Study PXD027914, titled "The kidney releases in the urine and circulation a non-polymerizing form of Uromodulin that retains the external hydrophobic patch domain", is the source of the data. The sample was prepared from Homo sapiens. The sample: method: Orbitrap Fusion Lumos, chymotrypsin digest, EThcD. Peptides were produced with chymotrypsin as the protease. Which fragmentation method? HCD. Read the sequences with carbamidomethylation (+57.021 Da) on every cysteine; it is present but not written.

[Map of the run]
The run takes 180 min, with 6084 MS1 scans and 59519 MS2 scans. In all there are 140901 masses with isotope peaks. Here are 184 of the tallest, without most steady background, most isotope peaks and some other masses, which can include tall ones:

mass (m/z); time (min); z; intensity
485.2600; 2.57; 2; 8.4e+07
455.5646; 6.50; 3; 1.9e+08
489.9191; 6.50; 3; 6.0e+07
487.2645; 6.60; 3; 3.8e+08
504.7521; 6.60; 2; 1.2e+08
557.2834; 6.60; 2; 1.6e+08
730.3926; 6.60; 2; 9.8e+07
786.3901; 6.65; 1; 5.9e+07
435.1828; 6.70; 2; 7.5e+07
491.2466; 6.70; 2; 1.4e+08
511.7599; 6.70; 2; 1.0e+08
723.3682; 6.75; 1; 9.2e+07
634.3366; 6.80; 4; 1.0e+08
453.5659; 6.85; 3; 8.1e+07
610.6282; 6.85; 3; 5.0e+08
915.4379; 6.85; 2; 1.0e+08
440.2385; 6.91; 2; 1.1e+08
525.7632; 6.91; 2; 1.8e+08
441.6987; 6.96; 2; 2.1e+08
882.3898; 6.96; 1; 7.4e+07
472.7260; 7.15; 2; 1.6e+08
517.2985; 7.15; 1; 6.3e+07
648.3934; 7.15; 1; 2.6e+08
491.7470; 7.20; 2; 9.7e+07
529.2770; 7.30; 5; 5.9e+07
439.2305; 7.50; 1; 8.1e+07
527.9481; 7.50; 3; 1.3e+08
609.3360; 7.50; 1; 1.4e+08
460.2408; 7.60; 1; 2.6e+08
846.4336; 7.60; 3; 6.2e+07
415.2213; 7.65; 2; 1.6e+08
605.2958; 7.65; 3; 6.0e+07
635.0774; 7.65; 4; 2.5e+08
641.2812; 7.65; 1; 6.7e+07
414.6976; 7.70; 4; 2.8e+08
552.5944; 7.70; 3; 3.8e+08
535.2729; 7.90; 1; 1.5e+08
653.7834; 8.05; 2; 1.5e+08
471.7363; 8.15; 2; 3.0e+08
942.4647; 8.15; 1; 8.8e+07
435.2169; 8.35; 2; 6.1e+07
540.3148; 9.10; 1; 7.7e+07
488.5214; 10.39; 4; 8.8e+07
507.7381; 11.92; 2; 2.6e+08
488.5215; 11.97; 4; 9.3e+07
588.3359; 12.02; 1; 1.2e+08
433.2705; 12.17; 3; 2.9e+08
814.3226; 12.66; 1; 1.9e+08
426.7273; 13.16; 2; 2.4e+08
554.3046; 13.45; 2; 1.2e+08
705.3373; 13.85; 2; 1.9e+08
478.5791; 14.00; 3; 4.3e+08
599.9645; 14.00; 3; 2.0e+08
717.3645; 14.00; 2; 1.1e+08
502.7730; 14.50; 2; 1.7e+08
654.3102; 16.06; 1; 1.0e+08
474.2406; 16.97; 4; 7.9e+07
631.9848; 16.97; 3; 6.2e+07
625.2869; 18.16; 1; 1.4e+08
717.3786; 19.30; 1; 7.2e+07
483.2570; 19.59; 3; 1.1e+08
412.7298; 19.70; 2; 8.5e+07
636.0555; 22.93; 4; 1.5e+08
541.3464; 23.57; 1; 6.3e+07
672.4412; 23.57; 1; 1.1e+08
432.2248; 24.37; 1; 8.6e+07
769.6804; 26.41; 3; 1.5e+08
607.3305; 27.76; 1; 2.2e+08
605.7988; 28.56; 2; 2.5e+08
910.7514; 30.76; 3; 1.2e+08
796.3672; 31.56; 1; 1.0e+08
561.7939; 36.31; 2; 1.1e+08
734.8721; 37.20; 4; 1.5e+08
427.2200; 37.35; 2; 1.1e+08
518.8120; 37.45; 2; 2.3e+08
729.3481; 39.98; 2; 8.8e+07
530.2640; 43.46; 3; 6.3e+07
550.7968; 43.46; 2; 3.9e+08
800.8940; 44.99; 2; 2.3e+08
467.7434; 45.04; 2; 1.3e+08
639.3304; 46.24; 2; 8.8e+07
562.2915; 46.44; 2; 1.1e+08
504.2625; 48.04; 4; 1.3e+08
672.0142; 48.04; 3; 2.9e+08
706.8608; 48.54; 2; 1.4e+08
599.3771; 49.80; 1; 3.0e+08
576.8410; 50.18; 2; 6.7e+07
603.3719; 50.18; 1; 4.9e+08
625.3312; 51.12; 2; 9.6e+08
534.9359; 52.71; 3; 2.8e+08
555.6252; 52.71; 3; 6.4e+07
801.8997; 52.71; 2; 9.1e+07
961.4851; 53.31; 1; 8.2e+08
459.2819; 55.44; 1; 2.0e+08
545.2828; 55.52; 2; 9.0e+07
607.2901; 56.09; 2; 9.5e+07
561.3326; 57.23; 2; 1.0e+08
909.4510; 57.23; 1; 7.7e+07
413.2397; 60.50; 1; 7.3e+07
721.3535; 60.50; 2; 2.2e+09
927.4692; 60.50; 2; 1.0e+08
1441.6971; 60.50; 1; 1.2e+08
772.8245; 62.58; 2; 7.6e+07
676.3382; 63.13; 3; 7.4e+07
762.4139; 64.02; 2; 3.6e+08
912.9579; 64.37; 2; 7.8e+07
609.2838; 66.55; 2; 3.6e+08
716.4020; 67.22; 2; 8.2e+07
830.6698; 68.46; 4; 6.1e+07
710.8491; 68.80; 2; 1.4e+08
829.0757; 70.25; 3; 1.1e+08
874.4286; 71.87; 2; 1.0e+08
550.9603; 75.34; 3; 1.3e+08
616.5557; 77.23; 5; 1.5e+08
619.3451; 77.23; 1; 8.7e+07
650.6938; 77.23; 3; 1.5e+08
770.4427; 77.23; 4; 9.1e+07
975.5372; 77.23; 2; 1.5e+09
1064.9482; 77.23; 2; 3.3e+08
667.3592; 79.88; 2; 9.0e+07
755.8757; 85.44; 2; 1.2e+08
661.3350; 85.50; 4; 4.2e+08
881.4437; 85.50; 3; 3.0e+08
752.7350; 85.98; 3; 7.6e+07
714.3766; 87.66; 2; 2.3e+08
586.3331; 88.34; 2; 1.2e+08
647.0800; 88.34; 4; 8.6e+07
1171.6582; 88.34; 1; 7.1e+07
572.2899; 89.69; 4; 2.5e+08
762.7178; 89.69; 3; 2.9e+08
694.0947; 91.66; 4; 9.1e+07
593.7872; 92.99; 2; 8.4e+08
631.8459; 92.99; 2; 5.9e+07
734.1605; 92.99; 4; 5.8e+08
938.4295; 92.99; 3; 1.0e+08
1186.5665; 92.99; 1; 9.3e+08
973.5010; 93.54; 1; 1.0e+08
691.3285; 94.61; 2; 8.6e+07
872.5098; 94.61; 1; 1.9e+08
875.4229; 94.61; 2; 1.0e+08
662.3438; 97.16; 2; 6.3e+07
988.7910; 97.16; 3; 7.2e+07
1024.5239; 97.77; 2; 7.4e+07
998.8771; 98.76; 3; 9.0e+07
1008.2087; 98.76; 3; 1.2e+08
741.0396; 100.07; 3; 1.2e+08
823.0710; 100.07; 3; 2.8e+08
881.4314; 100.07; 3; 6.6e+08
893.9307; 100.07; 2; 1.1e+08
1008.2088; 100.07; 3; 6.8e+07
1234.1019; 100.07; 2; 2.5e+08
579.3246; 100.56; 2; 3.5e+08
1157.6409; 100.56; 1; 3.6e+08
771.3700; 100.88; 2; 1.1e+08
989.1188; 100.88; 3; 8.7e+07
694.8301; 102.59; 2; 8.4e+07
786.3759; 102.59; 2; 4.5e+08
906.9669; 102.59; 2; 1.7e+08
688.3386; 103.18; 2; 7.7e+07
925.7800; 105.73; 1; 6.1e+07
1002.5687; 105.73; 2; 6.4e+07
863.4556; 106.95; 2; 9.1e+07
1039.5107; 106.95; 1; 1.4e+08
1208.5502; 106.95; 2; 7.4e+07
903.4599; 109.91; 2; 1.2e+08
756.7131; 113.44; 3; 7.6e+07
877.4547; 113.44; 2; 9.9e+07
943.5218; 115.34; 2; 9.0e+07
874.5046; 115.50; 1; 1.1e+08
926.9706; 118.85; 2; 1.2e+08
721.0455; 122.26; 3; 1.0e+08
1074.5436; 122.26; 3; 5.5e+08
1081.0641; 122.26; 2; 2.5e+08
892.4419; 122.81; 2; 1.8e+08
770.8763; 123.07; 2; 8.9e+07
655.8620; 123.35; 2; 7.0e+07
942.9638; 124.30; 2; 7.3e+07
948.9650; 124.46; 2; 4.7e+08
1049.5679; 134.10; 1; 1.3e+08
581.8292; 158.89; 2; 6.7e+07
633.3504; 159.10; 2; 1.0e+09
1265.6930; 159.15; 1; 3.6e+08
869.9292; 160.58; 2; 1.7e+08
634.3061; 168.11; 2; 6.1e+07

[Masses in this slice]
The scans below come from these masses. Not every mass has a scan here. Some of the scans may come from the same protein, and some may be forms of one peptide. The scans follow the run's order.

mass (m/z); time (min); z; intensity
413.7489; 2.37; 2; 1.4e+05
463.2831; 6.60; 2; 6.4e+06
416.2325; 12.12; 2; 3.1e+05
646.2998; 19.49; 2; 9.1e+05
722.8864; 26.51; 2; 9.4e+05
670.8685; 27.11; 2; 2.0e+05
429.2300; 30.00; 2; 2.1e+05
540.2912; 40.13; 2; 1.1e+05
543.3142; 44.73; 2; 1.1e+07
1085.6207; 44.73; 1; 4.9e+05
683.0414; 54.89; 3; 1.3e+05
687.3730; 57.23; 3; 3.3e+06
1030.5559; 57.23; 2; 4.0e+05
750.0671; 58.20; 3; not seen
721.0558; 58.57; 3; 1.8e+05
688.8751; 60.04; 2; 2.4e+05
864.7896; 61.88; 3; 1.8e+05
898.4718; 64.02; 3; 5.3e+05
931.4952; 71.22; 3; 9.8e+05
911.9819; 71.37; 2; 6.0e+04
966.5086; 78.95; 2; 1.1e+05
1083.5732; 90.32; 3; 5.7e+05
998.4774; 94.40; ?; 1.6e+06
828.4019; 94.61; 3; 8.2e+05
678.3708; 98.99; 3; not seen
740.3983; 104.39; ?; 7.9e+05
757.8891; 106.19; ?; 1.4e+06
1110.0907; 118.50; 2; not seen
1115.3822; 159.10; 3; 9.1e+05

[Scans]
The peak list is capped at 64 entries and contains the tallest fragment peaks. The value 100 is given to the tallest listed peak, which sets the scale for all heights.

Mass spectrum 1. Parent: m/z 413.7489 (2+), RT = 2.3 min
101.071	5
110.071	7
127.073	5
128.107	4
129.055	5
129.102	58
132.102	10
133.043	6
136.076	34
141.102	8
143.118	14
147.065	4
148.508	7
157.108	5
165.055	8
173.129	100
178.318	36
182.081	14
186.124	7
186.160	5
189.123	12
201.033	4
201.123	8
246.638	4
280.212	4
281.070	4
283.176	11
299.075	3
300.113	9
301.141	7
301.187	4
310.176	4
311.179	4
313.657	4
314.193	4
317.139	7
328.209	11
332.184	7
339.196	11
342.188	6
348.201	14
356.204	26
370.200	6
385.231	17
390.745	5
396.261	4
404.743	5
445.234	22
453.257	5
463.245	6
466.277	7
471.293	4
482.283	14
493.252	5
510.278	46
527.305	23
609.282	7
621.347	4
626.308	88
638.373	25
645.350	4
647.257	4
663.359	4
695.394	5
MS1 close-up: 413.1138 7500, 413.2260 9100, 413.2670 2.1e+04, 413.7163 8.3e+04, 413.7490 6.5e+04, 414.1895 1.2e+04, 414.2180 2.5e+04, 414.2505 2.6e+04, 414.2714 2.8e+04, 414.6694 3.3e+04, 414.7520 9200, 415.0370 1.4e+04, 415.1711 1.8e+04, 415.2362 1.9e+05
Fragment ions: 510.28 = b5 | 356.20 = b3 | 638.37 = b6 | 348.20 = b7 2+ | 482.28 = a5 | 189.12 = y2 | 339.20 = b7-H2O 2+ | 283.18 = PGK internal | 328.21 = a3 | 132.10 = y1 | 453.26 = b4 | 101.07 = immonium Q | 404.74 = precursor-H2O 2+ | 493.25 = b5-NH3 | 695.39 = b7 | 621.35 = b6-NH3 | 471.29 = y5 | 311.18 = b6-NH3 2+ | 246.64 = b5-H2O 2+
Sequence: RQAPGKGL
Estimated confidence: 0.99
Close rivals: none found

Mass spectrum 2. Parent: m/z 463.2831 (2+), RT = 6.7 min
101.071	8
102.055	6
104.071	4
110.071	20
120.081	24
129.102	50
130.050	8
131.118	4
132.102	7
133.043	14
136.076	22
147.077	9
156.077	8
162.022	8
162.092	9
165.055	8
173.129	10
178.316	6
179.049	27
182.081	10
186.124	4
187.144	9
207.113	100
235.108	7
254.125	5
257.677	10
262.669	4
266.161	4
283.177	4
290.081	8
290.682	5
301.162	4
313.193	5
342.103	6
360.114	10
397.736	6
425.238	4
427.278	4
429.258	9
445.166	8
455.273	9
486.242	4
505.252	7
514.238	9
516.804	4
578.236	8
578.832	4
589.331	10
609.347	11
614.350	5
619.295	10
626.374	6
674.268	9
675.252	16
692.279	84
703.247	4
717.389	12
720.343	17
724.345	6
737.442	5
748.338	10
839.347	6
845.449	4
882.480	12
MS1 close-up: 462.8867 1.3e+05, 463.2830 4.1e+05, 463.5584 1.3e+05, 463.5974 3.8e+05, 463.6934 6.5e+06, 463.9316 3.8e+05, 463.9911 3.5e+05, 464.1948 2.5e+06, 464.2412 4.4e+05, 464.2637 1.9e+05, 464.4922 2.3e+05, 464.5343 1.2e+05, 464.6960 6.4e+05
Against scan 1, this peptide measures about 99.07 Da heavier. The peaks in common include that scan's y1. Moved by the same mass, divided by the ion's charge: scan 1's b3 to 455.27 (b4 here), b5 to 609.35 (b6 here), b6 to 737.44 (b7 here), b7 2+ to 397.74 (b8 2+ here).
Fragment ions: 609.35 = b6 | 455.27 = b4 | 101.07 = immonium Q | 132.10 = y1 | 397.74 = b8 2+ | 737.44 = b7 | 427.28 = a4
Sequence: VRQAPGKGL
Estimated confidence: 0.90
Close rivals: none found

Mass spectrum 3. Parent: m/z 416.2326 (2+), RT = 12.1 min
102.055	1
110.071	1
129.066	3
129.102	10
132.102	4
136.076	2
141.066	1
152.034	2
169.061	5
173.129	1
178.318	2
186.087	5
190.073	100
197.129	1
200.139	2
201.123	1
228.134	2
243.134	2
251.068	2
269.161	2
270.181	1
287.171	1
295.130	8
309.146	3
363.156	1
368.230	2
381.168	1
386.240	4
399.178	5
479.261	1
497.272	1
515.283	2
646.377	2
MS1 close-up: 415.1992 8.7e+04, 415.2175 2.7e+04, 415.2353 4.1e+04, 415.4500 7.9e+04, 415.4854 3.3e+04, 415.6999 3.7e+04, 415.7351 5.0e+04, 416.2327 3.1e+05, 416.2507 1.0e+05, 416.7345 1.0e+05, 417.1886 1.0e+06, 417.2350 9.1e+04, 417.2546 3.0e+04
Fragment ions: 386.24 = b4 | 132.10 = y1 | 243.13 = y2-H2O | 368.23 = b4-H2O | 200.14 = b2 | 269.16 = b3-H2O | 287.17 = b3 | 102.06 = immonium E
Sequence: KASVNAEL
Estimated confidence: 0.75
Close rivals: none found

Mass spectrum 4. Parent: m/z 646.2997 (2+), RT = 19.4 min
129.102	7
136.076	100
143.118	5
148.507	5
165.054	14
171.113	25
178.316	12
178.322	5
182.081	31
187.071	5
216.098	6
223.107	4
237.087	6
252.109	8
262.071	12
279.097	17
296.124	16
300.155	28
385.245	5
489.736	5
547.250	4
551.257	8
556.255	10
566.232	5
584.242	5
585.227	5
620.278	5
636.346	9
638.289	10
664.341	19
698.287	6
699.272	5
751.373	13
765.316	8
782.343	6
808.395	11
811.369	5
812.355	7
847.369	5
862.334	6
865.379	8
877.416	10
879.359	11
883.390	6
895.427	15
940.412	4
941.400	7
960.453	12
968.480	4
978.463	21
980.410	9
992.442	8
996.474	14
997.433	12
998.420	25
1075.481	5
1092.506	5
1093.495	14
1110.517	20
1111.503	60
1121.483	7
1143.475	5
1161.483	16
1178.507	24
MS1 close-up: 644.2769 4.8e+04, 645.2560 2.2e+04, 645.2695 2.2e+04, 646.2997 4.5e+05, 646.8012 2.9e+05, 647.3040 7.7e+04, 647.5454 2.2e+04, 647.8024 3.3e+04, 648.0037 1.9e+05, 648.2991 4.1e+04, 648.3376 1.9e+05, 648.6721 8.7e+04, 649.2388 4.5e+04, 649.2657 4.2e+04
Fragment ions: 136.08 = immonium Y | 182.08 = y1 | 300.16 = b3 | 171.11 = b2 | 1178.51 = y11 | 978.46 = b10-H2O | 1110.52 = b11 | 664.34 = b6 | 279.10 = y2-NH3 | 296.12 = y2 | 1161.48 = y11-NH3 | 895.43 = b9 | 1093.50 = b11-NH3 | 996.47 = b10 | 751.37 = b7 | 879.36 = y8 | 808.40 = b8 | 877.42 = b9-H2O | 636.35 = a6 | 992.44 = y9 | 765.32 = y7 | 252.11 = NH internal | 1121.48 = y10 | 216.10 = TN internal | 862.33 = y8-NH3 | 187.07 = GE internal | 1092.51 = b11-H2O | 489.74 = b10-H2O 2+ | 143.12 = a2 | 968.48 = a10 | 547.25 = b11-NH3 2+
Sequence: IGEINHSGSTNY
Estimated confidence: 0.99
Close rivals: none found

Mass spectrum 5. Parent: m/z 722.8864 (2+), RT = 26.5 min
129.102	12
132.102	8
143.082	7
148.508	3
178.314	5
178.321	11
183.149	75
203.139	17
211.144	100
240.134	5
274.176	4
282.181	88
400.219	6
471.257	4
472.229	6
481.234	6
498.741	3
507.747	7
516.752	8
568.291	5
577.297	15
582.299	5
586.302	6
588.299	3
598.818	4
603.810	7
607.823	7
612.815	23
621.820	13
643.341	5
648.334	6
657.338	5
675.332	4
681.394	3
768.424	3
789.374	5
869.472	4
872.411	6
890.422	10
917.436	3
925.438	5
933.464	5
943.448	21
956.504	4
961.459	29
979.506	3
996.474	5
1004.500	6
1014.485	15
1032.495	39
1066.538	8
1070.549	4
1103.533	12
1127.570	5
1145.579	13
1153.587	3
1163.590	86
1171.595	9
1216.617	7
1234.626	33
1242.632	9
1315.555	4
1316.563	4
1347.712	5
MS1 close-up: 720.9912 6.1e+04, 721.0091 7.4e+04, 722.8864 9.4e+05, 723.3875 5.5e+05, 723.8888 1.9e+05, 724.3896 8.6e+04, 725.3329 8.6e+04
Fragment ions: 211.14 = b2 | 282.18 = b3 | 1163.59 = y13 | 183.15 = a2 | 1234.63 = y14 | 612.82 = b14-H2O 2+ | 203.14 = y2 | 577.30 = b13-H2O 2+ | 621.82 = b14 2+ | 1145.58 = y13-H2O | 1171.60 = b13 | 1242.63 = b14 | 132.10 = y1 | 1066.54 = y12 | 1216.62 = y14-H2O | 143.08 = AA internal | 400.22 = PSSK internal | 648.33 = b15-H2O 2+ | 586.30 = b13 2+ | 582.30 = y13 2+ | 1347.71 = y15 | 657.34 = b15 2+ | 471.26 = y6-H2O | 274.18 = y3 | 956.50 = b10 | 869.47 = b9 | 1070.55 = b12 | 681.39 = b7 | 1153.59 = b13-H2O | 588.30 = PSSKST internal | 979.51 = y11 | 768.42 = b8
Sequence: PLAPSSKSTSGGTAAL
Estimated confidence: 0.99
Close rivals: none found

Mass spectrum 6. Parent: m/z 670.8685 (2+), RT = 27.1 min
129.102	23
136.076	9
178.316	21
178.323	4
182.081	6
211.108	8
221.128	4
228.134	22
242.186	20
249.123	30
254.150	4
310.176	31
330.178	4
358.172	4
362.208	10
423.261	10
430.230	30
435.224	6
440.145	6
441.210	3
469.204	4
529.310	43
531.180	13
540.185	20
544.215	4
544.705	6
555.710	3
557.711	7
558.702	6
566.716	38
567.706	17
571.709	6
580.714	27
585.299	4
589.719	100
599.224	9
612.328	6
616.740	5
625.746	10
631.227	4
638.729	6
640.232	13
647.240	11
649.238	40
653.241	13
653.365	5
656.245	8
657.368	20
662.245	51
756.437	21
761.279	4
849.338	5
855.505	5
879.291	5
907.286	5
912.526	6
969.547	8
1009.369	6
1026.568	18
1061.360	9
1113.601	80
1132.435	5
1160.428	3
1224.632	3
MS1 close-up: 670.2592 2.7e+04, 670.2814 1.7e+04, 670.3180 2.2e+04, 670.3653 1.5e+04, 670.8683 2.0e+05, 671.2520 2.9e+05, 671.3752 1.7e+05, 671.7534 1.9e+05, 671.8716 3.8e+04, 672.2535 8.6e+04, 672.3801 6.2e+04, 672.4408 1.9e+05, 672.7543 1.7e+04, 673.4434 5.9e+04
Fragment ions: 1113.60 = y12 | 529.31 = y5 | 228.13 = b2 | 756.44 = y7 | 657.37 = y6 | 1026.57 = y11 | 211.11 = b2-NH3 | 969.55 = y10 | 912.53 = y9 | 612.33 = y13-H2O 2+ | 855.51 = y8 | 585.30 = b7 | 469.20 = b6-NH3 | 1224.63 = y13-NH3
Sequence: VQSGGGVVQPGRSL
Estimated confidence: 0.99
Close rivals: none found

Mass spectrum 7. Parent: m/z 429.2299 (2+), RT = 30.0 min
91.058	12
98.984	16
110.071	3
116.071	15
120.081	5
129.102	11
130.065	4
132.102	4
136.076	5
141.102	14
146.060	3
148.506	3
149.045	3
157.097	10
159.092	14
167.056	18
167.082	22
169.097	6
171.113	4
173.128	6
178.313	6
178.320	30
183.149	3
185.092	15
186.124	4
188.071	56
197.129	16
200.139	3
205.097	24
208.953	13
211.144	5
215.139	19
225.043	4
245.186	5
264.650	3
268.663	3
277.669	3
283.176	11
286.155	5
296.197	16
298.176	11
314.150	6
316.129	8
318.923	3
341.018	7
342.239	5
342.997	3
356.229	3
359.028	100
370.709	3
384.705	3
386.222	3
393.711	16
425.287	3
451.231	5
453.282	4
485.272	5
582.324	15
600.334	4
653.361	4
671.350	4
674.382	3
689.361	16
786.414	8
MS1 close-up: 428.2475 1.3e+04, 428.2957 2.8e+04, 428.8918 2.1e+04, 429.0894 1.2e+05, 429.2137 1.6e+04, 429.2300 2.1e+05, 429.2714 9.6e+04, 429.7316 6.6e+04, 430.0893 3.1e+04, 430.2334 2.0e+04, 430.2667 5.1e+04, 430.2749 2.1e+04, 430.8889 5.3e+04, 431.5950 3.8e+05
Fragment ions: 205.10 = y1 | 393.71 = y7 2+ | 689.36 = y6 | 141.10 = a2 | 159.09 = immonium W | 786.41 = y7 | 316.13 = y2-H2O | 169.10 = b2 | 653.36 = b7 | 671.35 = y6-H2O | 384.71 = y7-H2O 2+
Sequence: APGKGLEW
Estimated confidence: 0.50
Close rivals: none found

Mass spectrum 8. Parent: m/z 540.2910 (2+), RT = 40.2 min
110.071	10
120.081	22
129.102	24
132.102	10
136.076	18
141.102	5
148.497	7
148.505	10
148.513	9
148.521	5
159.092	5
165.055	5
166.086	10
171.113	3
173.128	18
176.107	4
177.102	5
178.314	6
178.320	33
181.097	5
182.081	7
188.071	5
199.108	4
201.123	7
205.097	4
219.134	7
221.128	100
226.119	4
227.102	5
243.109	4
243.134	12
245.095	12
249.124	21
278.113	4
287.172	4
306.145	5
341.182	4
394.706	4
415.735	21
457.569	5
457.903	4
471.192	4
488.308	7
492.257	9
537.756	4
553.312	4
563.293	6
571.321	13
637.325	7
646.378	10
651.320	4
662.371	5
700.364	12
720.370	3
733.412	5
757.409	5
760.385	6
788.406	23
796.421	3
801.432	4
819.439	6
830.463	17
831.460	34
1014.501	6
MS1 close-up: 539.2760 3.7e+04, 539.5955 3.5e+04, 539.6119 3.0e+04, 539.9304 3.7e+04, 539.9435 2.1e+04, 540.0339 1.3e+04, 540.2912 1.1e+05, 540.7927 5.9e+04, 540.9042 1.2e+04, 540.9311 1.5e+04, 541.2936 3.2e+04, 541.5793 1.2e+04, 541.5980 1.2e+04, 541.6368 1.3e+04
Fragment ions: 221.13 = a2 | 831.46 = y8 | 120.08 = immonium F | 249.12 = b2 | 243.13 = y2-H2O | 646.38 = y6 | 132.10 = y1 | 488.31 = y4 | 819.44 = b8 | 306.15 = b3 | 757.41 = y7-NH3 | 287.17 = GTK internal | 801.43 = b8-H2O | 243.11 = GQG internal | 720.37 = b7
Sequence: TFGQGTKVEI
Estimated confidence: 0.99
Close rivals: none found

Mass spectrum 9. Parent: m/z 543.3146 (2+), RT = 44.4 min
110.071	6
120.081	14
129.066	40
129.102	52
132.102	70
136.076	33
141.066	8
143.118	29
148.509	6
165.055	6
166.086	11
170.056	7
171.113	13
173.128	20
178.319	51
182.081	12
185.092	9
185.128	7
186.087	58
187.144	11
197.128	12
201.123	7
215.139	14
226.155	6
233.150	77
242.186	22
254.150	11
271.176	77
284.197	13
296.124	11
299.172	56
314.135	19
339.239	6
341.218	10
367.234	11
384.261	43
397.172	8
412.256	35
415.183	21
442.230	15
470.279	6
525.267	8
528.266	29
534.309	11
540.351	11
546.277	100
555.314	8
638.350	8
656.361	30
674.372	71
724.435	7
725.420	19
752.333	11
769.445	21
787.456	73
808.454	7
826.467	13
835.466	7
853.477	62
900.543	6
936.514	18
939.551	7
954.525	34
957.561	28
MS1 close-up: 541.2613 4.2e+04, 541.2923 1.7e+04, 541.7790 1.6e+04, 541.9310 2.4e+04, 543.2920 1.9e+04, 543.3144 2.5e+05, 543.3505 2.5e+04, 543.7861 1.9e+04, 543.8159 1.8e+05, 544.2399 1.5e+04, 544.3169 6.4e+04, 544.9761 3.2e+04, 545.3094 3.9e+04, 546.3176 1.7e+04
Fragment ions: 546.28 = y5 | 271.18 = a4 | 233.15 = y2 | 787.46 = y7 | 674.37 = y6 | 132.10 = y1 | 853.48 = b9 | 186.09 = b3 | 299.17 = b4 | 384.26 = a5 | 129.07 = b2 | 412.26 = b5 | 954.53 = b10 | 656.36 = y6-H2O | 143.12 = GL-CO internal | 528.27 = y5-H2O | 957.56 = y9 | 242.19 = LK internal | 415.18 = PSET internal | 769.45 = y7-H2O | 314.14 = PSE internal | 936.51 = b10-H2O | 442.23 = KPSE internal | 215.14 = y2-H2O | 284.20 = GLL internal | 171.11 = GL internal | 296.12 = PSE-H2O internal | 534.31 = precursor-H2O 2+ | 540.35 = b6 | 185.09 = PS internal | 835.47 = b9-H2O | 724.44 = b8 | 939.55 = y9-H2O | 900.54 = y8 | 470.28 = y9-H2O 2+ | 339.24 = LKP internal | 226.16 = KP internal
Sequence: GAGLLKPSETL
Estimated confidence: 0.99
Close rivals: none found

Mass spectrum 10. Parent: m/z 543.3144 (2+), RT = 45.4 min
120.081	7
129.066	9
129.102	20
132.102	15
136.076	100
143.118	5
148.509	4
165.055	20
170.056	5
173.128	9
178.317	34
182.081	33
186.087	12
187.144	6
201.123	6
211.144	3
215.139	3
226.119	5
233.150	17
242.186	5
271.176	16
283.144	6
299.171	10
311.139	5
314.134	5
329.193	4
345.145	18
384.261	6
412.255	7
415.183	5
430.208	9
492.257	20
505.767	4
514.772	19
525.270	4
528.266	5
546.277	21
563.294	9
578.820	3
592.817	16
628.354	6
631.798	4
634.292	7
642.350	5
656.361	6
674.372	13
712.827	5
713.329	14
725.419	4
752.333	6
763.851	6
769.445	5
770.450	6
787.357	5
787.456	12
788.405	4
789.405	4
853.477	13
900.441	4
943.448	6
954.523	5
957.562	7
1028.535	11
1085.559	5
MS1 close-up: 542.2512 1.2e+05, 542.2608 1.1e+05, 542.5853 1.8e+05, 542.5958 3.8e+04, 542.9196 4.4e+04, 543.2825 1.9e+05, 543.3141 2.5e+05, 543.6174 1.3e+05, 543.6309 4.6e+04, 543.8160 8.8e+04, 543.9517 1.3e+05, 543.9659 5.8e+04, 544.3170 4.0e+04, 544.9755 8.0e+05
The same precursor as scan 9. Shared peaks include scan 9's b9, b10, y1, y2, y5, y6, y7 and y9.
Fragment ions: 546.28 = y5 | 233.15 = y2 | 271.18 = a4 | 132.10 = y1 | 853.48 = b9 | 674.37 = y6 | 787.46 = y7 | 186.09 = b3 | 299.17 = b4 | 129.07 = b2 | 412.26 = b5 | 957.56 = y9 | 384.26 = a5 | 656.36 = y6-H2O | 954.52 = b10 | 314.13 = PSE internal | 769.45 = y7-H2O | 528.27 = y5-H2O | 415.18 = PSET internal | 215.14 = y2-H2O
Sequence: GAGLLKPSETL
Estimated confidence: 0.99
Close rivals: none found

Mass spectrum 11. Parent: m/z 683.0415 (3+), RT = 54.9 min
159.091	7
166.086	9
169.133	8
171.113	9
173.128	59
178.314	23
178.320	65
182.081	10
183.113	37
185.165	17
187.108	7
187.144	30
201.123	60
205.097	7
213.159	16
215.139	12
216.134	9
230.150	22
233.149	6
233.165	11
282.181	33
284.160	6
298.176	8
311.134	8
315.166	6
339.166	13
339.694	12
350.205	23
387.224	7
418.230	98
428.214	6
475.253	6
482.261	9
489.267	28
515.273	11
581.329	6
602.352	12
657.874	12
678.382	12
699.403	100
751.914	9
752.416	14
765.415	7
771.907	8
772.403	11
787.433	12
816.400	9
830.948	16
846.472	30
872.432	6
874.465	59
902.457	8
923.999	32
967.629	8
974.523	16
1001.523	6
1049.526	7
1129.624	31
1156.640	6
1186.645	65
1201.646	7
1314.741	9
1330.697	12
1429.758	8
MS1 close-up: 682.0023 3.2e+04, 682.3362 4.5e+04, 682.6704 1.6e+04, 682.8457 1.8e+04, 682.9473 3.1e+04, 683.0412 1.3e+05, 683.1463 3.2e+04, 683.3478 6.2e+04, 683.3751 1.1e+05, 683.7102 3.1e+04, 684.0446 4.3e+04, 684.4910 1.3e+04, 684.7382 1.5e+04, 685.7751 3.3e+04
Fragment ions: 699.40 = y7 | 418.23 = y4 | 1186.65 = y12 | 201.12 = b2 | 173.13 = a2 | 874.47 = y18 2+ | 183.11 = b2-H2O | 282.18 = b3-H2O | 924.00 = y19 2+ | 1129.62 = y11 | 846.47 = y8 | 489.27 = y5 | 350.21 = y7 2+ | 230.15 = TK internal | 830.95 = y17 2+ | 974.52 = y20 2+ | 752.42 = y15 2+ M+1 | 657.87 = y13 2+ | 602.35 = y6 | 1330.70 = b14-H2O | 787.43 = y16 2+ | 216.13 = y2-H2O | 751.91 = y15 2+ | 1314.74 = y13 | 187.11 = VS internal | 387.22 = b4 | 1201.65 = b13 | 284.16 = PSV internal
Sequence: VTVSSASTKGPSVFPLAPSSK
Estimated confidence: 0.99
Close rivals: none found

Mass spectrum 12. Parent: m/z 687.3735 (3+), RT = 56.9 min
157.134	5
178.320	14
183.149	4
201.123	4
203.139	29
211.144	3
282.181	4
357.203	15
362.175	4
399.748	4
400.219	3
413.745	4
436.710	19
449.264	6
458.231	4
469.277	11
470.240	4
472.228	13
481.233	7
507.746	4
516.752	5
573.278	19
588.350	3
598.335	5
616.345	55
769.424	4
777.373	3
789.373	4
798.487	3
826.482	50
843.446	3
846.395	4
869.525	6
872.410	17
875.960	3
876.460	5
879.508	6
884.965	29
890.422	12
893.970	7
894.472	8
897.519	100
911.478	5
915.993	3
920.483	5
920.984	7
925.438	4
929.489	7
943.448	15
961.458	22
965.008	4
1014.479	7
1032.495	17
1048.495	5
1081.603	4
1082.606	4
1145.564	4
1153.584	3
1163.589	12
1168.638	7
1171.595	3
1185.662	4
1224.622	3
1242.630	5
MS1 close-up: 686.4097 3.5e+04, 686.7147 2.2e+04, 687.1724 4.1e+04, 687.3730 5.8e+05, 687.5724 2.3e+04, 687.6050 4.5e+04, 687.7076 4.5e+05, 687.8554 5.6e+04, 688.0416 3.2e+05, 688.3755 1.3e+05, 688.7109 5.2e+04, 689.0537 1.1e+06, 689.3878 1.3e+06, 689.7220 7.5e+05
Relative to scan 5, this peptide measures about 615.34 Da heavier. Recurring here: that scan's y2 and y13. Moved by the same mass, divided by the ion's charge: scan 5's b2 to 826.48 (b8 here), b3 to 897.52 (b9 here), b13 2+ to 893.97 (b19 2+ here), b14 2+ to 929.49 (b20 2+ here), b15 2+ to 965.01 (b21 2+ here).
Fragment ions: 897.52 = b9 | 616.35 = b6 | 826.48 = b8 | 884.97 = b19-H2O 2+ | 203.14 = y2 | 357.20 = b7 2+ | 1163.59 = y13 | 469.28 = b5 | 894.47 = b19 2+ M+1 | 920.98 = b20-NH3 2+ | 1168.64 = b12 | 929.49 = b20 2+ | 893.97 = b19 2+ | 869.53 = a9 | 449.26 = b9 2+ | 879.51 = b9-H2O | 920.48 = b20-H2O 2+ | 598.34 = b6-H2O | 1082.61 = b11 M+1 | 413.75 = b8 2+ | 183.15 = PL-CO internal | 282.18 = PLA internal | 1081.60 = b11 | 965.01 = b21 2+ | 400.22 = PSSK internal | 588.35 = a6 | 211.14 = PL internal | 843.45 = b18 2+ | 798.49 = a8
Sequence: KGPSVFPLAPSSKSTSGGTAAL
Estimated confidence: 0.99
Close rivals: none found

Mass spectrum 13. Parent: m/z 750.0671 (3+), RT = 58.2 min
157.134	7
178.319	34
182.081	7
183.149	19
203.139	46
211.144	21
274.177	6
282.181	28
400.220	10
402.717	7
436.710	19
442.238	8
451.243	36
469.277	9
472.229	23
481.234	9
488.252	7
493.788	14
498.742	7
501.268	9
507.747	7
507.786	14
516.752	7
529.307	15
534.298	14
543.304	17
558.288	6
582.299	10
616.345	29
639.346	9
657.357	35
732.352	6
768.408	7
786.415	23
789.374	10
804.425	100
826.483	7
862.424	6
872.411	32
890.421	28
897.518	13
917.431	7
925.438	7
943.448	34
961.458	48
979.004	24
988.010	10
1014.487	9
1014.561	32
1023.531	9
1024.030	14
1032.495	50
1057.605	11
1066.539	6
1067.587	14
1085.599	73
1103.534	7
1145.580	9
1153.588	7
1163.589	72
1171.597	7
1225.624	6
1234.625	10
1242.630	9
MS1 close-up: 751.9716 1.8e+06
Against scan 12, this peptide measures about 188.08 Da heavier. Recurring here: that scan's y2 and y13. Moved by the same mass, divided by the ion's charge: scan 12's b5 to 657.36 (b7 here), b6 to 804.43 (b8 here), b7 2+ to 451.24 (b9 2+ here), b8 to 1014.56 (b10 here), b8 2+ to 507.79 (b10 2+ here).
Fragment ions: 804.43 = b8 | 1085.60 = b11 | 1163.59 = y13 | 203.14 = y2 | 451.24 = b9 2+ | 657.36 = b7 | 1014.56 = b10 | 282.18 = PLA internal | 979.00 = b21-H2O 2+ | 211.14 = PL internal | 183.15 = PL-CO internal | 543.30 = b11 2+ | 1024.03 = b22 2+ M+1 | 507.79 = b10 2+ | 1067.59 = b11-H2O | 534.30 = b11-H2O 2+ | 1057.61 = a11 | 988.01 = b21 2+ | 582.30 = y13 2+ | 400.22 = PSSK internal | 1234.63 = y14 | 1145.58 = y13-H2O | 1023.53 = b22 2+ | 639.35 = b7-H2O | 442.24 = b9-H2O 2+ | 402.72 = b8 2+ | 1066.54 = y12 | 274.18 = y3 | 558.29 = b6
Sequence: STKGPSVFPLAPSSKSTSGGTAAL
Estimated confidence: 0.90
Close rivals: none found

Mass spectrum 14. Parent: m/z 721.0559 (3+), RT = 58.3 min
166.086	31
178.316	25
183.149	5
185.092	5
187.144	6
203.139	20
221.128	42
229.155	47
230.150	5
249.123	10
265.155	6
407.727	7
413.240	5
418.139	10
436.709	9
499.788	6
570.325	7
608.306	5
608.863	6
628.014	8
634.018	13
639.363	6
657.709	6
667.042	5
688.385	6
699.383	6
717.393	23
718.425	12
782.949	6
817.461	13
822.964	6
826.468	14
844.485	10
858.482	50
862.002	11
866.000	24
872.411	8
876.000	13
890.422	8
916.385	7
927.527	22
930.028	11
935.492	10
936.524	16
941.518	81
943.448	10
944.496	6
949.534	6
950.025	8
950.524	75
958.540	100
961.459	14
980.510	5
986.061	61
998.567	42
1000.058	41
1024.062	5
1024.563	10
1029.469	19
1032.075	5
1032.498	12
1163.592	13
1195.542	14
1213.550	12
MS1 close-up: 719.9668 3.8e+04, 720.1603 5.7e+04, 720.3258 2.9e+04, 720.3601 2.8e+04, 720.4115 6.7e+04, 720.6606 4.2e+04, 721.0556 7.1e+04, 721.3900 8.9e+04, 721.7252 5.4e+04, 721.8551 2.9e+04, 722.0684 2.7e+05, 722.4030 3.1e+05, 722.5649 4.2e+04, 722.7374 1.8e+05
Relative to scan 13, the neutral mass is about 87.03 Da lighter. The peaks in common include scan 13's y2 and y13. Shifted by that mass, divided by the ion's charge: scan 13's b7 to 570.33 (b6 here), b8 to 717.39 (b7 here), b9 2+ to 407.73 (b8 2+ here), b10 to 927.53 (b9 here), b11 to 998.57 (b10 here).
Fragment ions: 998.57 = b10 | 717.39 = b7 | 927.53 = b9 | 203.14 = y2 | 1163.59 = y13 | 935.49 = b20-H2O 2+ | 407.73 = b8 2+ | 570.33 = b6 | 944.50 = b20 2+ | 499.79 = b10 2+ | 230.15 = b2
Sequence: TKGPSVFPLAPSSKSTSGGTAAL
Estimated confidence: 0.90
Close rivals: none found

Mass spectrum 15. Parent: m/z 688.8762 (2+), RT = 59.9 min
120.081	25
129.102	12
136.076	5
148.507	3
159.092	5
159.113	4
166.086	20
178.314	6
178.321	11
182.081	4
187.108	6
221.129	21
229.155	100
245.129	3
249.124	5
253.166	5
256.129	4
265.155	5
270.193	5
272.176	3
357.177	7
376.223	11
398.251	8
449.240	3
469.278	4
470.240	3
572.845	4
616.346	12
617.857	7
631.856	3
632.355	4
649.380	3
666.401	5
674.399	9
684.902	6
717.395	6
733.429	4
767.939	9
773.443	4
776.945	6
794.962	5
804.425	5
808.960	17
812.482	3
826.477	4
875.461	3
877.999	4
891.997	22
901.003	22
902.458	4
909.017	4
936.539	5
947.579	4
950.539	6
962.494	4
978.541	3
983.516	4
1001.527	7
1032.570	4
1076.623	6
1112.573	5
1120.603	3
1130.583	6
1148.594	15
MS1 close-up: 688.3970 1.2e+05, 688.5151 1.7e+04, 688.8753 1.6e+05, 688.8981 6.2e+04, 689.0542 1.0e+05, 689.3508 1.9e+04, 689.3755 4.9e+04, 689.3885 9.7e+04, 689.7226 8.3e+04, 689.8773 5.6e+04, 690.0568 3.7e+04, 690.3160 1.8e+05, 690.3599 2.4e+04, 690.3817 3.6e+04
Fragment ions: 229.16 = y2 | 120.08 = immonium F | 1148.59 = b12 | 376.22 = y3 | 1001.53 = b11 | 1130.58 = b12-H2O | 187.11 = b2 | 256.13 = b3-H2O | 159.11 = a2 | 983.52 = b11-H2O | 902.46 = b10 | 1032.57 = y10 | 826.48 = y8-H2O | 1120.60 = a12
Sequence: VSSASTKGPSVFPL
Estimated confidence: 0.90
Close rivals: none found

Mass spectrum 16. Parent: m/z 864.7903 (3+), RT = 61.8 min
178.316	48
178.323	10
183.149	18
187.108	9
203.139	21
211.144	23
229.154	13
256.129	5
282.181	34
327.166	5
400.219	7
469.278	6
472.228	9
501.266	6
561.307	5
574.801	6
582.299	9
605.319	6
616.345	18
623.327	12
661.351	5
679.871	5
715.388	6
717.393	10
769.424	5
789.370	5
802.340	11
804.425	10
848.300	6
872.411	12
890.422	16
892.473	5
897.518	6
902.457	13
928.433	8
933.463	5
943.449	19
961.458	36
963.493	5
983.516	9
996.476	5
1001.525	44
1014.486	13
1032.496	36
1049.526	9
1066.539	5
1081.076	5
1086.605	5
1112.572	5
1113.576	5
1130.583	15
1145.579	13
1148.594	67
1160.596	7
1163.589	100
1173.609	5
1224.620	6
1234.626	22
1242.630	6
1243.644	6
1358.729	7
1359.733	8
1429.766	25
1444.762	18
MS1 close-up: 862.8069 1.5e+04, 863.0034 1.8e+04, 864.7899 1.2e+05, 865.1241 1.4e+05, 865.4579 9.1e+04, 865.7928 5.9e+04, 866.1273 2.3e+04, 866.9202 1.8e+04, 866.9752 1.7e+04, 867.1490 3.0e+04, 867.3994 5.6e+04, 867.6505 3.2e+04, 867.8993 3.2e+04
Compared with scan 13, the neutral mass is about 344.17 Da heavier. Shared peaks include that scan's y2, y12, y13, y13 2+ and y14. Shifted by that mass, divided by the ion's charge: that scan's b6 to 902.46 (b10 here), b7 to 1001.53 (b11 here), b8 to 1148.59 (b12 here), b8 2+ to 574.80 (b12 2+ here), b9 2+ to 623.33 (b13 2+ here).
Fragment ions: 1163.59 = y13 | 1148.59 = b12 | 1001.53 = b11 | 282.18 = PLA internal | 1429.77 = b15 | 211.14 = PL internal | 1234.63 = y14 | 203.14 = y2 | 1444.76 = y16 | 183.15 = PL-CO internal | 1130.58 = b12-H2O | 1145.58 = y13-H2O | 902.46 = b10 | 623.33 = b13 2+ | 983.52 = b11-H2O | 582.30 = y13 2+ | 187.11 = b2 | 1359.73 = b14 M+1 | 1358.73 = b14 | 400.22 = PSSK internal | 574.80 = b12 2+ | 715.39 = b15 2+ | 501.27 = b11 2+ | 1066.54 = y12 | 892.47 = y10 | 679.87 = b14 2+ | 256.13 = b3-H2O | 327.17 = b4-H2O | 661.35 = b7
Sequence: VSSASTKGPSVFPLAPSSKSTSGGTAAL
Estimated confidence: 0.90
Close rivals: none found

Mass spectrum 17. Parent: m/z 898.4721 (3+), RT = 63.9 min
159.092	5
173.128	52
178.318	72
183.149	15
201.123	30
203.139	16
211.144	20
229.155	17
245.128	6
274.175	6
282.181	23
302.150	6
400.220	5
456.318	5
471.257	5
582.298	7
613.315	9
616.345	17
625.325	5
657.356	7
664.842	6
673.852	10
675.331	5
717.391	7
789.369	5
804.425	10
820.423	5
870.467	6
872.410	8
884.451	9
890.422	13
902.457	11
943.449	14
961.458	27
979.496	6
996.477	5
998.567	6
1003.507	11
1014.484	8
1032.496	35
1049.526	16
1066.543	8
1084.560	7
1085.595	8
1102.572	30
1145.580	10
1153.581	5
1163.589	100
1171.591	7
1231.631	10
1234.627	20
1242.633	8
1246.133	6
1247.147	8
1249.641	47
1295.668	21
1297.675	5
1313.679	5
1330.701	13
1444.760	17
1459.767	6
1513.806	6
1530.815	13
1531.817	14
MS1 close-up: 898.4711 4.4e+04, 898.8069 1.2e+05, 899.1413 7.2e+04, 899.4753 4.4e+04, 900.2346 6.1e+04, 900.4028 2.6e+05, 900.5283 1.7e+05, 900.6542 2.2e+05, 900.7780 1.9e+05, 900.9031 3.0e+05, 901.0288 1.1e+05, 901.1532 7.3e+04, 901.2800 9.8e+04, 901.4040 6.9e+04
Against scan 16, the neutral mass is about 101.05 Da heavier. The peaks in common include that scan's y2, y12, y13, y13 2+, y14 and y16. Moved by the same mass, divided by the ion's charge: that scan's b10 to 1003.51 (b11 here), b11 to 1102.57 (b12 here), b12 to 1249.64 (b13 here), b12 2+ to 625.33 (b13 2+ here), b13 2+ to 673.85 (b14 2+ here).
Fragment ions: 1163.59 = y13 | 173.13 = a2 | 1249.64 = b13 | 1102.57 = b12 | 201.12 = b2 | 282.18 = PLA internal | 1234.63 = y14 | 211.14 = PL internal | 1444.76 = y16 | 203.14 = y2 | 183.15 = PL-CO internal | 1531.82 = b16 M+1 | 1530.82 = b16 | 1003.51 = b11 | 673.85 = b14 2+ | 1145.58 = y13-H2O | 1231.63 = b13-H2O | 1066.54 = y12 | 1247.15 = y27 2+ | 1084.56 = b12-H2O | 582.30 = y13 2+ | 664.84 = b14-H2O 2+ | 1246.13 = b27 2+ | 245.13 = FP internal | 274.18 = y3 | 1459.77 = b15 | 979.50 = y11 | 471.26 = y6-H2O | 625.33 = b13 2+ | 400.22 = PSSK internal
Sequence: TVSSASTKGPSVFPLAPSSKSTSGGTAAL
Estimated confidence: 0.90
Close rivals: none found

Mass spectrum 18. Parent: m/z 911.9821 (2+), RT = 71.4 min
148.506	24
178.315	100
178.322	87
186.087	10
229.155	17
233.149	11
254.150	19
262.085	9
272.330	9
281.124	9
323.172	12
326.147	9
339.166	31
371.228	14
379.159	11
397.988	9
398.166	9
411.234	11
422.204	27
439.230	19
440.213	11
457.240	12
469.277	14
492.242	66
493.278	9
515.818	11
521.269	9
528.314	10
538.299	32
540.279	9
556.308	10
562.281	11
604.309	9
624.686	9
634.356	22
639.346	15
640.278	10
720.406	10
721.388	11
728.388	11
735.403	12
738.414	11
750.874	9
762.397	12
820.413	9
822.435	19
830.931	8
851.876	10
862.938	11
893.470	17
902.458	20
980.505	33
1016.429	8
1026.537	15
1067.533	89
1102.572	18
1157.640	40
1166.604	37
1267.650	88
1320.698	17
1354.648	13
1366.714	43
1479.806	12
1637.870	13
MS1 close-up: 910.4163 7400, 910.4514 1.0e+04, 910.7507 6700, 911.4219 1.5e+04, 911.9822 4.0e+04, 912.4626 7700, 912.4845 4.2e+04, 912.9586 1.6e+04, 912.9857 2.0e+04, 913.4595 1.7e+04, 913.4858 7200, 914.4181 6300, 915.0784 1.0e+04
Fragment ions: 1067.53 = y11 | 1267.65 = y13 | 1366.71 = y14 | 1166.60 = y12 | 980.51 = y10 | 538.30 = b6-H2O | 634.36 = y6 | 439.23 = b5-H2O | 822.44 = y8 | 893.47 = y9 | 639.35 = b7-H2O | 371.23 = GTLV internal | 1637.87 = y17 | 1479.81 = y15 | 735.40 = y7 | 457.24 = b5 | 440.21 = b5-NH3 | 738.41 = b8-H2O | 556.31 = b6 | 186.09 = b2 | 528.31 = a6 | 326.15 = b4-H2O
Sequence: GQGTLVTVSSASTKGPSVF
Estimated confidence: 0.99
Close rivals: none found

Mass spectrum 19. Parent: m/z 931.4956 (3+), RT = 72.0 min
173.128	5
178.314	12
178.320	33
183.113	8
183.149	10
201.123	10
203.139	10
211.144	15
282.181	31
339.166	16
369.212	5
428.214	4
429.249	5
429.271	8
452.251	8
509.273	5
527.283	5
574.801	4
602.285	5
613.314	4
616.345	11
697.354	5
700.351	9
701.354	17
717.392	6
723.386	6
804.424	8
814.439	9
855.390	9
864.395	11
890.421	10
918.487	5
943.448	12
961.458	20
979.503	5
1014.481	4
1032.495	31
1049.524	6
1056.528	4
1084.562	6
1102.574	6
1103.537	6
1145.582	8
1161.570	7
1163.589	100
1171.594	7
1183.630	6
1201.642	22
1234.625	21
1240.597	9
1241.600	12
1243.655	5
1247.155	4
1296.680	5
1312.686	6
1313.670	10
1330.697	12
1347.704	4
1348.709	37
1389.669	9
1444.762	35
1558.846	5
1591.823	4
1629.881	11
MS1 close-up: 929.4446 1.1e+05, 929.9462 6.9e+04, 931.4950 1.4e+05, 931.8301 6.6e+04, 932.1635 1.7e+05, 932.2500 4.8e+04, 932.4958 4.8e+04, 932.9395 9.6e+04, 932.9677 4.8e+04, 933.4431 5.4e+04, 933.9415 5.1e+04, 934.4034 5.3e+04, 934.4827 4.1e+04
Compared with scan 17, this peptide measures about 99.07 Da heavier. The peaks in common include that scan's y2, y11, y13, y14, y16 and y27 2+. Moved by the same mass, divided by the ion's charge: that scan's b11 to 1102.57 (b12 here), b12 to 1201.64 (b13 here), b13 to 1348.71 (b14 here), b14 2+ to 723.39 (b15 2+ here), b15 to 1558.85 (b16 here).
Fragment ions: 1163.59 = y13 | 1348.71 = b14 | 1444.76 = y16 | 282.18 = b3-H2O | 1201.64 = b13 | 1234.63 = y14 | 211.14 = PL internal | 1330.70 = b14-H2O | 1629.88 = b17 | 183.15 = PL-CO internal | 203.14 = y2 | 201.12 = b2 | 1145.58 = y13-H2O | 183.11 = b2-H2O | 1183.63 = b13-H2O | 1102.57 = b12 | 723.39 = b15 2+ | 1084.56 = b12-H2O | 979.50 = y11 | 1558.85 = b16 | 173.13 = a2 | 527.28 = b6-H2O | 429.25 = FPLA internal | 1296.68 = y28 2+ | 918.49 = b10 | 369.21 = b4-H2O | 1247.16 = y27 2+ | 1347.70 = y15 | 1591.82 = y17
Sequence: VTVSSASTKGPSVFPLAPSSKSTSGGTAAL
Estimated confidence: 0.90
Close rivals: none found

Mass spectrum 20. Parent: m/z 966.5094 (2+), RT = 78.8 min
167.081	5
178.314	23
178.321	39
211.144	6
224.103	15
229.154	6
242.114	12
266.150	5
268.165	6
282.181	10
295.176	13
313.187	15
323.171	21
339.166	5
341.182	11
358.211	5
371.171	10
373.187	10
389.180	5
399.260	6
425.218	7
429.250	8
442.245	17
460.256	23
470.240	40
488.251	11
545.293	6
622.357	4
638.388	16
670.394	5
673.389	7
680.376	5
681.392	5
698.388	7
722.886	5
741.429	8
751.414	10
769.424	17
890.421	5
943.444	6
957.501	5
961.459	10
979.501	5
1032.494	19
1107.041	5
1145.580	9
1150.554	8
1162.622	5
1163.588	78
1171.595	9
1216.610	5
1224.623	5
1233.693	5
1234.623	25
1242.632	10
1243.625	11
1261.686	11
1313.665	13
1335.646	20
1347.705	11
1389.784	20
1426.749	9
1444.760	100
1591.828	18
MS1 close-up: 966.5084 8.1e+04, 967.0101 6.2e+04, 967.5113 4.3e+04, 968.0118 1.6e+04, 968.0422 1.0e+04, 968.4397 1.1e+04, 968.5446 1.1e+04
Compared with scan 12, the neutral mass is about 128.09 Da lighter. Shared peaks include that scan's y13. Moved by the same mass: scan 12's b5 to 341.18 (b4 here), b6 to 488.25 (b5 here), b8 to 698.39 (b7 here), b9 to 769.42 (b8 here).
Fragment ions: 1444.76 = y16 | 1163.59 = y13 | 470.24 = b5-H2O | 1234.62 = y14 | 460.26 = a5 | 323.17 = b4-H2O | 1591.83 = y17 | 769.42 = b8 | 313.19 = a4 | 224.10 = b3-H2O | 242.11 = b3 | 1347.71 = y15 | 341.18 = b4 | 488.25 = b5 | 751.41 = b8-H2O | 282.18 = PLA internal | 1145.58 = y13-H2O | 741.43 = a8 | 429.25 = FPLA internal | 698.39 = b7 | 211.14 = PL internal | 957.50 = precursor-H2O 2+ | 722.89 = y16 2+ | 979.50 = y11 | 680.38 = b7-H2O | 358.21 = FPL internal | 670.39 = a7 | 1216.61 = y14-H2O
Sequence: GPSVFPLAPSSKSTSGGTAAL
Estimated confidence: 0.90
Close rivals: none found

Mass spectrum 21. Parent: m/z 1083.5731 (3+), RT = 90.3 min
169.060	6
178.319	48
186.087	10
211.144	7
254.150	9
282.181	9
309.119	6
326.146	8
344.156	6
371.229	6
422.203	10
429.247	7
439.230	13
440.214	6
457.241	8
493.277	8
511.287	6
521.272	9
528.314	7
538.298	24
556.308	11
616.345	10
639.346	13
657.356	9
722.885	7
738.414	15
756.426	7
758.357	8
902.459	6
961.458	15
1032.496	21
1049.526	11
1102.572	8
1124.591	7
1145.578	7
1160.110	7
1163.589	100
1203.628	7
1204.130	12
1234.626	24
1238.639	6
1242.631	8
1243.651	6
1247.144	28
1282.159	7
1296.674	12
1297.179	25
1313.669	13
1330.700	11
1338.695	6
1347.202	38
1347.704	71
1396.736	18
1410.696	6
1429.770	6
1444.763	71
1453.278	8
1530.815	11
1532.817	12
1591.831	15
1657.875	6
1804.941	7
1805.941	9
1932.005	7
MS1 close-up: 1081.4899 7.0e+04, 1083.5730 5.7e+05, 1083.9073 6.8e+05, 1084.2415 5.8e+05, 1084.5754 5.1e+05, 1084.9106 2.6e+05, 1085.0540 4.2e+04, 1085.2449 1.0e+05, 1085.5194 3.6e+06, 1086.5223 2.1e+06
Relative to scan 19, this peptide measures about 456.23 Da heavier. Recurring here: scan 19's y13, y14, y15, y16, y17, y27 2+ and y28 2+. Shifted by that mass: that scan's b2 to 657.36 (b7 here), b13 to 1657.88 (b18 here), b14 to 1804.94 (b19 here).
Fragment ions: 1163.59 = y13 | 1347.70 = y15 | 1444.76 = y16 | 1347.20 = y29 2+ | 1247.14 = y27 2+ | 1297.18 = y28 2+ M+1 | 1234.63 = y14 | 538.30 = b6-H2O | 1396.74 = y30 2+ | 738.41 = b8-H2O | 1591.83 = y17 | 439.23 = b5-H2O | 639.35 = b7-H2O | 1296.67 = y28 2+ | 1204.13 = y26 2+ M+1 | 556.31 = b6 | 186.09 = b2 | 282.18 = PLA internal | 1805.94 = b19 M+1 | 657.36 = b7 | 326.15 = b4-H2O | 1453.28 = y31 2+ | 457.24 = b5 | 756.43 = b8 | 1932.01 = y21 | 211.14 = PL internal | 1124.59 = y24 2+ | 1145.58 = y13-H2O | 1804.94 = b19 | 1160.11 = y25 2+ | 722.89 = y16 2+ | 429.25 = a5 | 1203.63 = y26 2+ | 528.31 = a6 | 371.23 = GTLV internal | 344.16 = b4 | 1238.64 = y27-NH3 2+ | 1338.70 = y29-NH3 2+ | 440.21 = b5-NH3 | 169.06 = b2-NH3 | 1657.88 = b18
Sequence: GQGTLVTVSSASTKGPSVFPLAPSSKSTSGGTAAL
Estimated confidence: 0.90
Close rivals: none found

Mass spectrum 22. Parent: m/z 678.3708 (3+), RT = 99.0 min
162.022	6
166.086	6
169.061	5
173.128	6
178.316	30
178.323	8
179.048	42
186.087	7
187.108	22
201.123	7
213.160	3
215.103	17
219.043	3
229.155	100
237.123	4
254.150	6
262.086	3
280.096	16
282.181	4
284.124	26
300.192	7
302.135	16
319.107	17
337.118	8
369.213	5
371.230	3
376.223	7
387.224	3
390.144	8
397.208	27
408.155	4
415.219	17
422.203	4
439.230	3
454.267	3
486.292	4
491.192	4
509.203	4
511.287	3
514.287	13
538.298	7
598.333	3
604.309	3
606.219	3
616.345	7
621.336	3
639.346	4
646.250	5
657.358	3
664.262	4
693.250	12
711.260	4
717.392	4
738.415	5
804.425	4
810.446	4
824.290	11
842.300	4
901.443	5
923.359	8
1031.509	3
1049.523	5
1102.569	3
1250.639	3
Relative to scan 21, the neutral mass is about 1215.61 Da lighter. Shared peaks include that scan's b2 and b7. Shifted by that mass, divided by the ion's charge: that scan's y16 to 229.16 (y2 here), y17 to 376.22 (y3 here), y27 2+ to 639.35 (y13 2+ here).
Fragment ions: 229.16 = y2 | 300.19 = VTV internal | 186.09 = b2 | 538.30 = b6-H2O | 376.22 = y3 | 169.06 = b2-NH3 | 738.42 = b8-H2O | 639.35 = y13 2+ | 282.18 = VTV-H2O internal | 371.23 = GTLV internal | 439.23 = b5-H2O | 387.22 = VTVS internal | 657.36 = b7
Sequence: GQGTLVTVSSASTKGPSVFPL
Estimated confidence: 0.90
Close rivals: none found

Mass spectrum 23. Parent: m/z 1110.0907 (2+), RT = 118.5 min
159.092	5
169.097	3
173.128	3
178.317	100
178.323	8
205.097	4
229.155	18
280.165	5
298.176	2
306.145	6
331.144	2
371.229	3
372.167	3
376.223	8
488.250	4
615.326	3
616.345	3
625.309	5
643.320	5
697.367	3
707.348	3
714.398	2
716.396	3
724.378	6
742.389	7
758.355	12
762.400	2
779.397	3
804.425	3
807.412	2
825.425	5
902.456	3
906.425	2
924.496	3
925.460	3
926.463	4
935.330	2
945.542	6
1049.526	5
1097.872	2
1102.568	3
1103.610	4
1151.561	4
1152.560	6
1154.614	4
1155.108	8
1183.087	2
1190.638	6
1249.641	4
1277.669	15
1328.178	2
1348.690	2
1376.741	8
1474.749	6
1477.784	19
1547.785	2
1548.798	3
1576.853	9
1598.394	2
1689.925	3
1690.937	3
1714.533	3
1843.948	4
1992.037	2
Relative to scan 22, the neutral mass is about 186.08 Da heavier. Recurring here: that scan's y2 and y3. Moved by the same mass: that scan's b2 to 372.17 (b3 here).
Fragment ions: 1477.78 = y15 | 229.16 = y2 | 1277.67 = y13 | 1576.85 = y16 | 1376.74 = y14 | 376.22 = y3 | 742.39 = b7 | 1190.64 = y12 | 945.54 = y9 | 724.38 = b7-H2O | 625.31 = b6-H2O | 643.32 = b6 | 159.09 = immonium W | 825.43 = b8-H2O | 1843.95 = b19 | 1103.61 = y11 | 1690.94 = y17 M+1 | 716.40 = y7 | 1689.93 = y17 | 372.17 = b3 | 615.33 = a6 | 371.23 = GTLV internal
Sequence: WGQGTLVTVSSASTKGPSVFPL
Estimated confidence: 0.99
Close rivals: none found

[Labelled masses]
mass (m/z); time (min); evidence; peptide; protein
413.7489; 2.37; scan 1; RQAPGKGL; Immunoglobulin gamma-1 heavy chain (P0DOX5) (or a close relative)
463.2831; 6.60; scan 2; VRQAPGKGL; Immunoglobulin gamma-1 heavy chain (P0DOX5) (or a close relative)
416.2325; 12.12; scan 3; KASVNAEL (uncertain); -
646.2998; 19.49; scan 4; IGEINHSGSTNY; IGHV4-34
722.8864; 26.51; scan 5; PLAPSSKSTSGGTAAL; Immunoglobulin gamma-1 heavy chain (P0DOX5) (or a close relative)
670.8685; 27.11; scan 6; VQSGGGVVQPGRSL; Immunoglobulin gamma-1 heavy chain (P0DOX5)
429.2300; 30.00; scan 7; APGKGLEW (only a guess); Immunoglobulin gamma-1 heavy chain (P0DOX5) (or a close relative), if the peptide is right
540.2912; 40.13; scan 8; TFGQGTKVEI; IGKJ1
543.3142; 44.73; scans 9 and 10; GAGLLKPSETL; IGHV4-34
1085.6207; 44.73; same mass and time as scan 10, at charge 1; GAGLLKPSETL; IGHV4-34
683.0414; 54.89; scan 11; VTVSSASTKGPSVFPLAPSSK; Immunoglobulin gamma-1 heavy chain (P0DOX5)
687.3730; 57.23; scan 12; KGPSVFPLAPSSKSTSGGTAAL; Immunoglobulin gamma-1 heavy chain (P0DOX5) (or a close relative)
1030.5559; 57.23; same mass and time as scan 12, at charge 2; KGPSVFPLAPSSKSTSGGTAAL; Immunoglobulin gamma-1 heavy chain (P0DOX5) (or a close relative)
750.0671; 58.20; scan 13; STKGPSVFPLAPSSKSTSGGTAAL; Immunoglobulin gamma-1 heavy chain (P0DOX5) (or a close relative)
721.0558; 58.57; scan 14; TKGPSVFPLAPSSKSTSGGTAAL; Immunoglobulin gamma-1 heavy chain (P0DOX5) (or a close relative)
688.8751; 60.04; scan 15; VSSASTKGPSVFPL; Immunoglobulin gamma-1 heavy chain (P0DOX5)
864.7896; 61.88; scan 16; VSSASTKGPSVFPLAPSSKSTSGGTAAL; Immunoglobulin gamma-1 heavy chain (P0DOX5)
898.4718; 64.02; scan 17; TVSSASTKGPSVFPLAPSSKSTSGGTAAL; Immunoglobulin gamma-1 heavy chain (P0DOX5)
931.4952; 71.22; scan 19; VTVSSASTKGPSVFPLAPSSKSTSGGTAAL; Immunoglobulin gamma-1 heavy chain (P0DOX5)
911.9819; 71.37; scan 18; GQGTLVTVSSASTKGPSVF; Immunoglobulin gamma-1 heavy chain (P0DOX5)
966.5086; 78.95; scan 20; GPSVFPLAPSSKSTSGGTAAL; Immunoglobulin gamma-1 heavy chain (P0DOX5) (or a close relative)
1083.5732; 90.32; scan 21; GQGTLVTVSSASTKGPSVFPLAPSSKSTSGGTAAL; Immunoglobulin gamma-1 heavy chain (P0DOX5)
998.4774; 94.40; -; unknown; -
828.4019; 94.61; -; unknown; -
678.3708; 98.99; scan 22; GQGTLVTVSSASTKGPSVFPL; Immunoglobulin gamma-1 heavy chain (P0DOX5)
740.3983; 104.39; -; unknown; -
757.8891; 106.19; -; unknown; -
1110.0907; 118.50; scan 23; WGQGTLVTVSSASTKGPSVFPL; Immunoglobulin gamma-1 heavy chain (P0DOX5)
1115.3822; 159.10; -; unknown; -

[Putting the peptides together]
- Scans 1, 2, 5, 6, 11, 12, 13, 14, 15, 16, 17, 18, 19, 20, 21, 22 and 23: 17 peptides of Immunoglobulin gamma-1 heavy chain (P0DOX5). These scans cover residues 5-18, 37-45 and 109-144 of its 449 residues. 7 of the peptides could also come from a close relative. Scan 7 may belong here too.
- Scans 4, 9 and 10: 2 peptides of Immunoglobulin heavy variable 4-34 (IGHV4-34, P06331). These scans cover residues 34-44 and 74-85 of its 123 residues.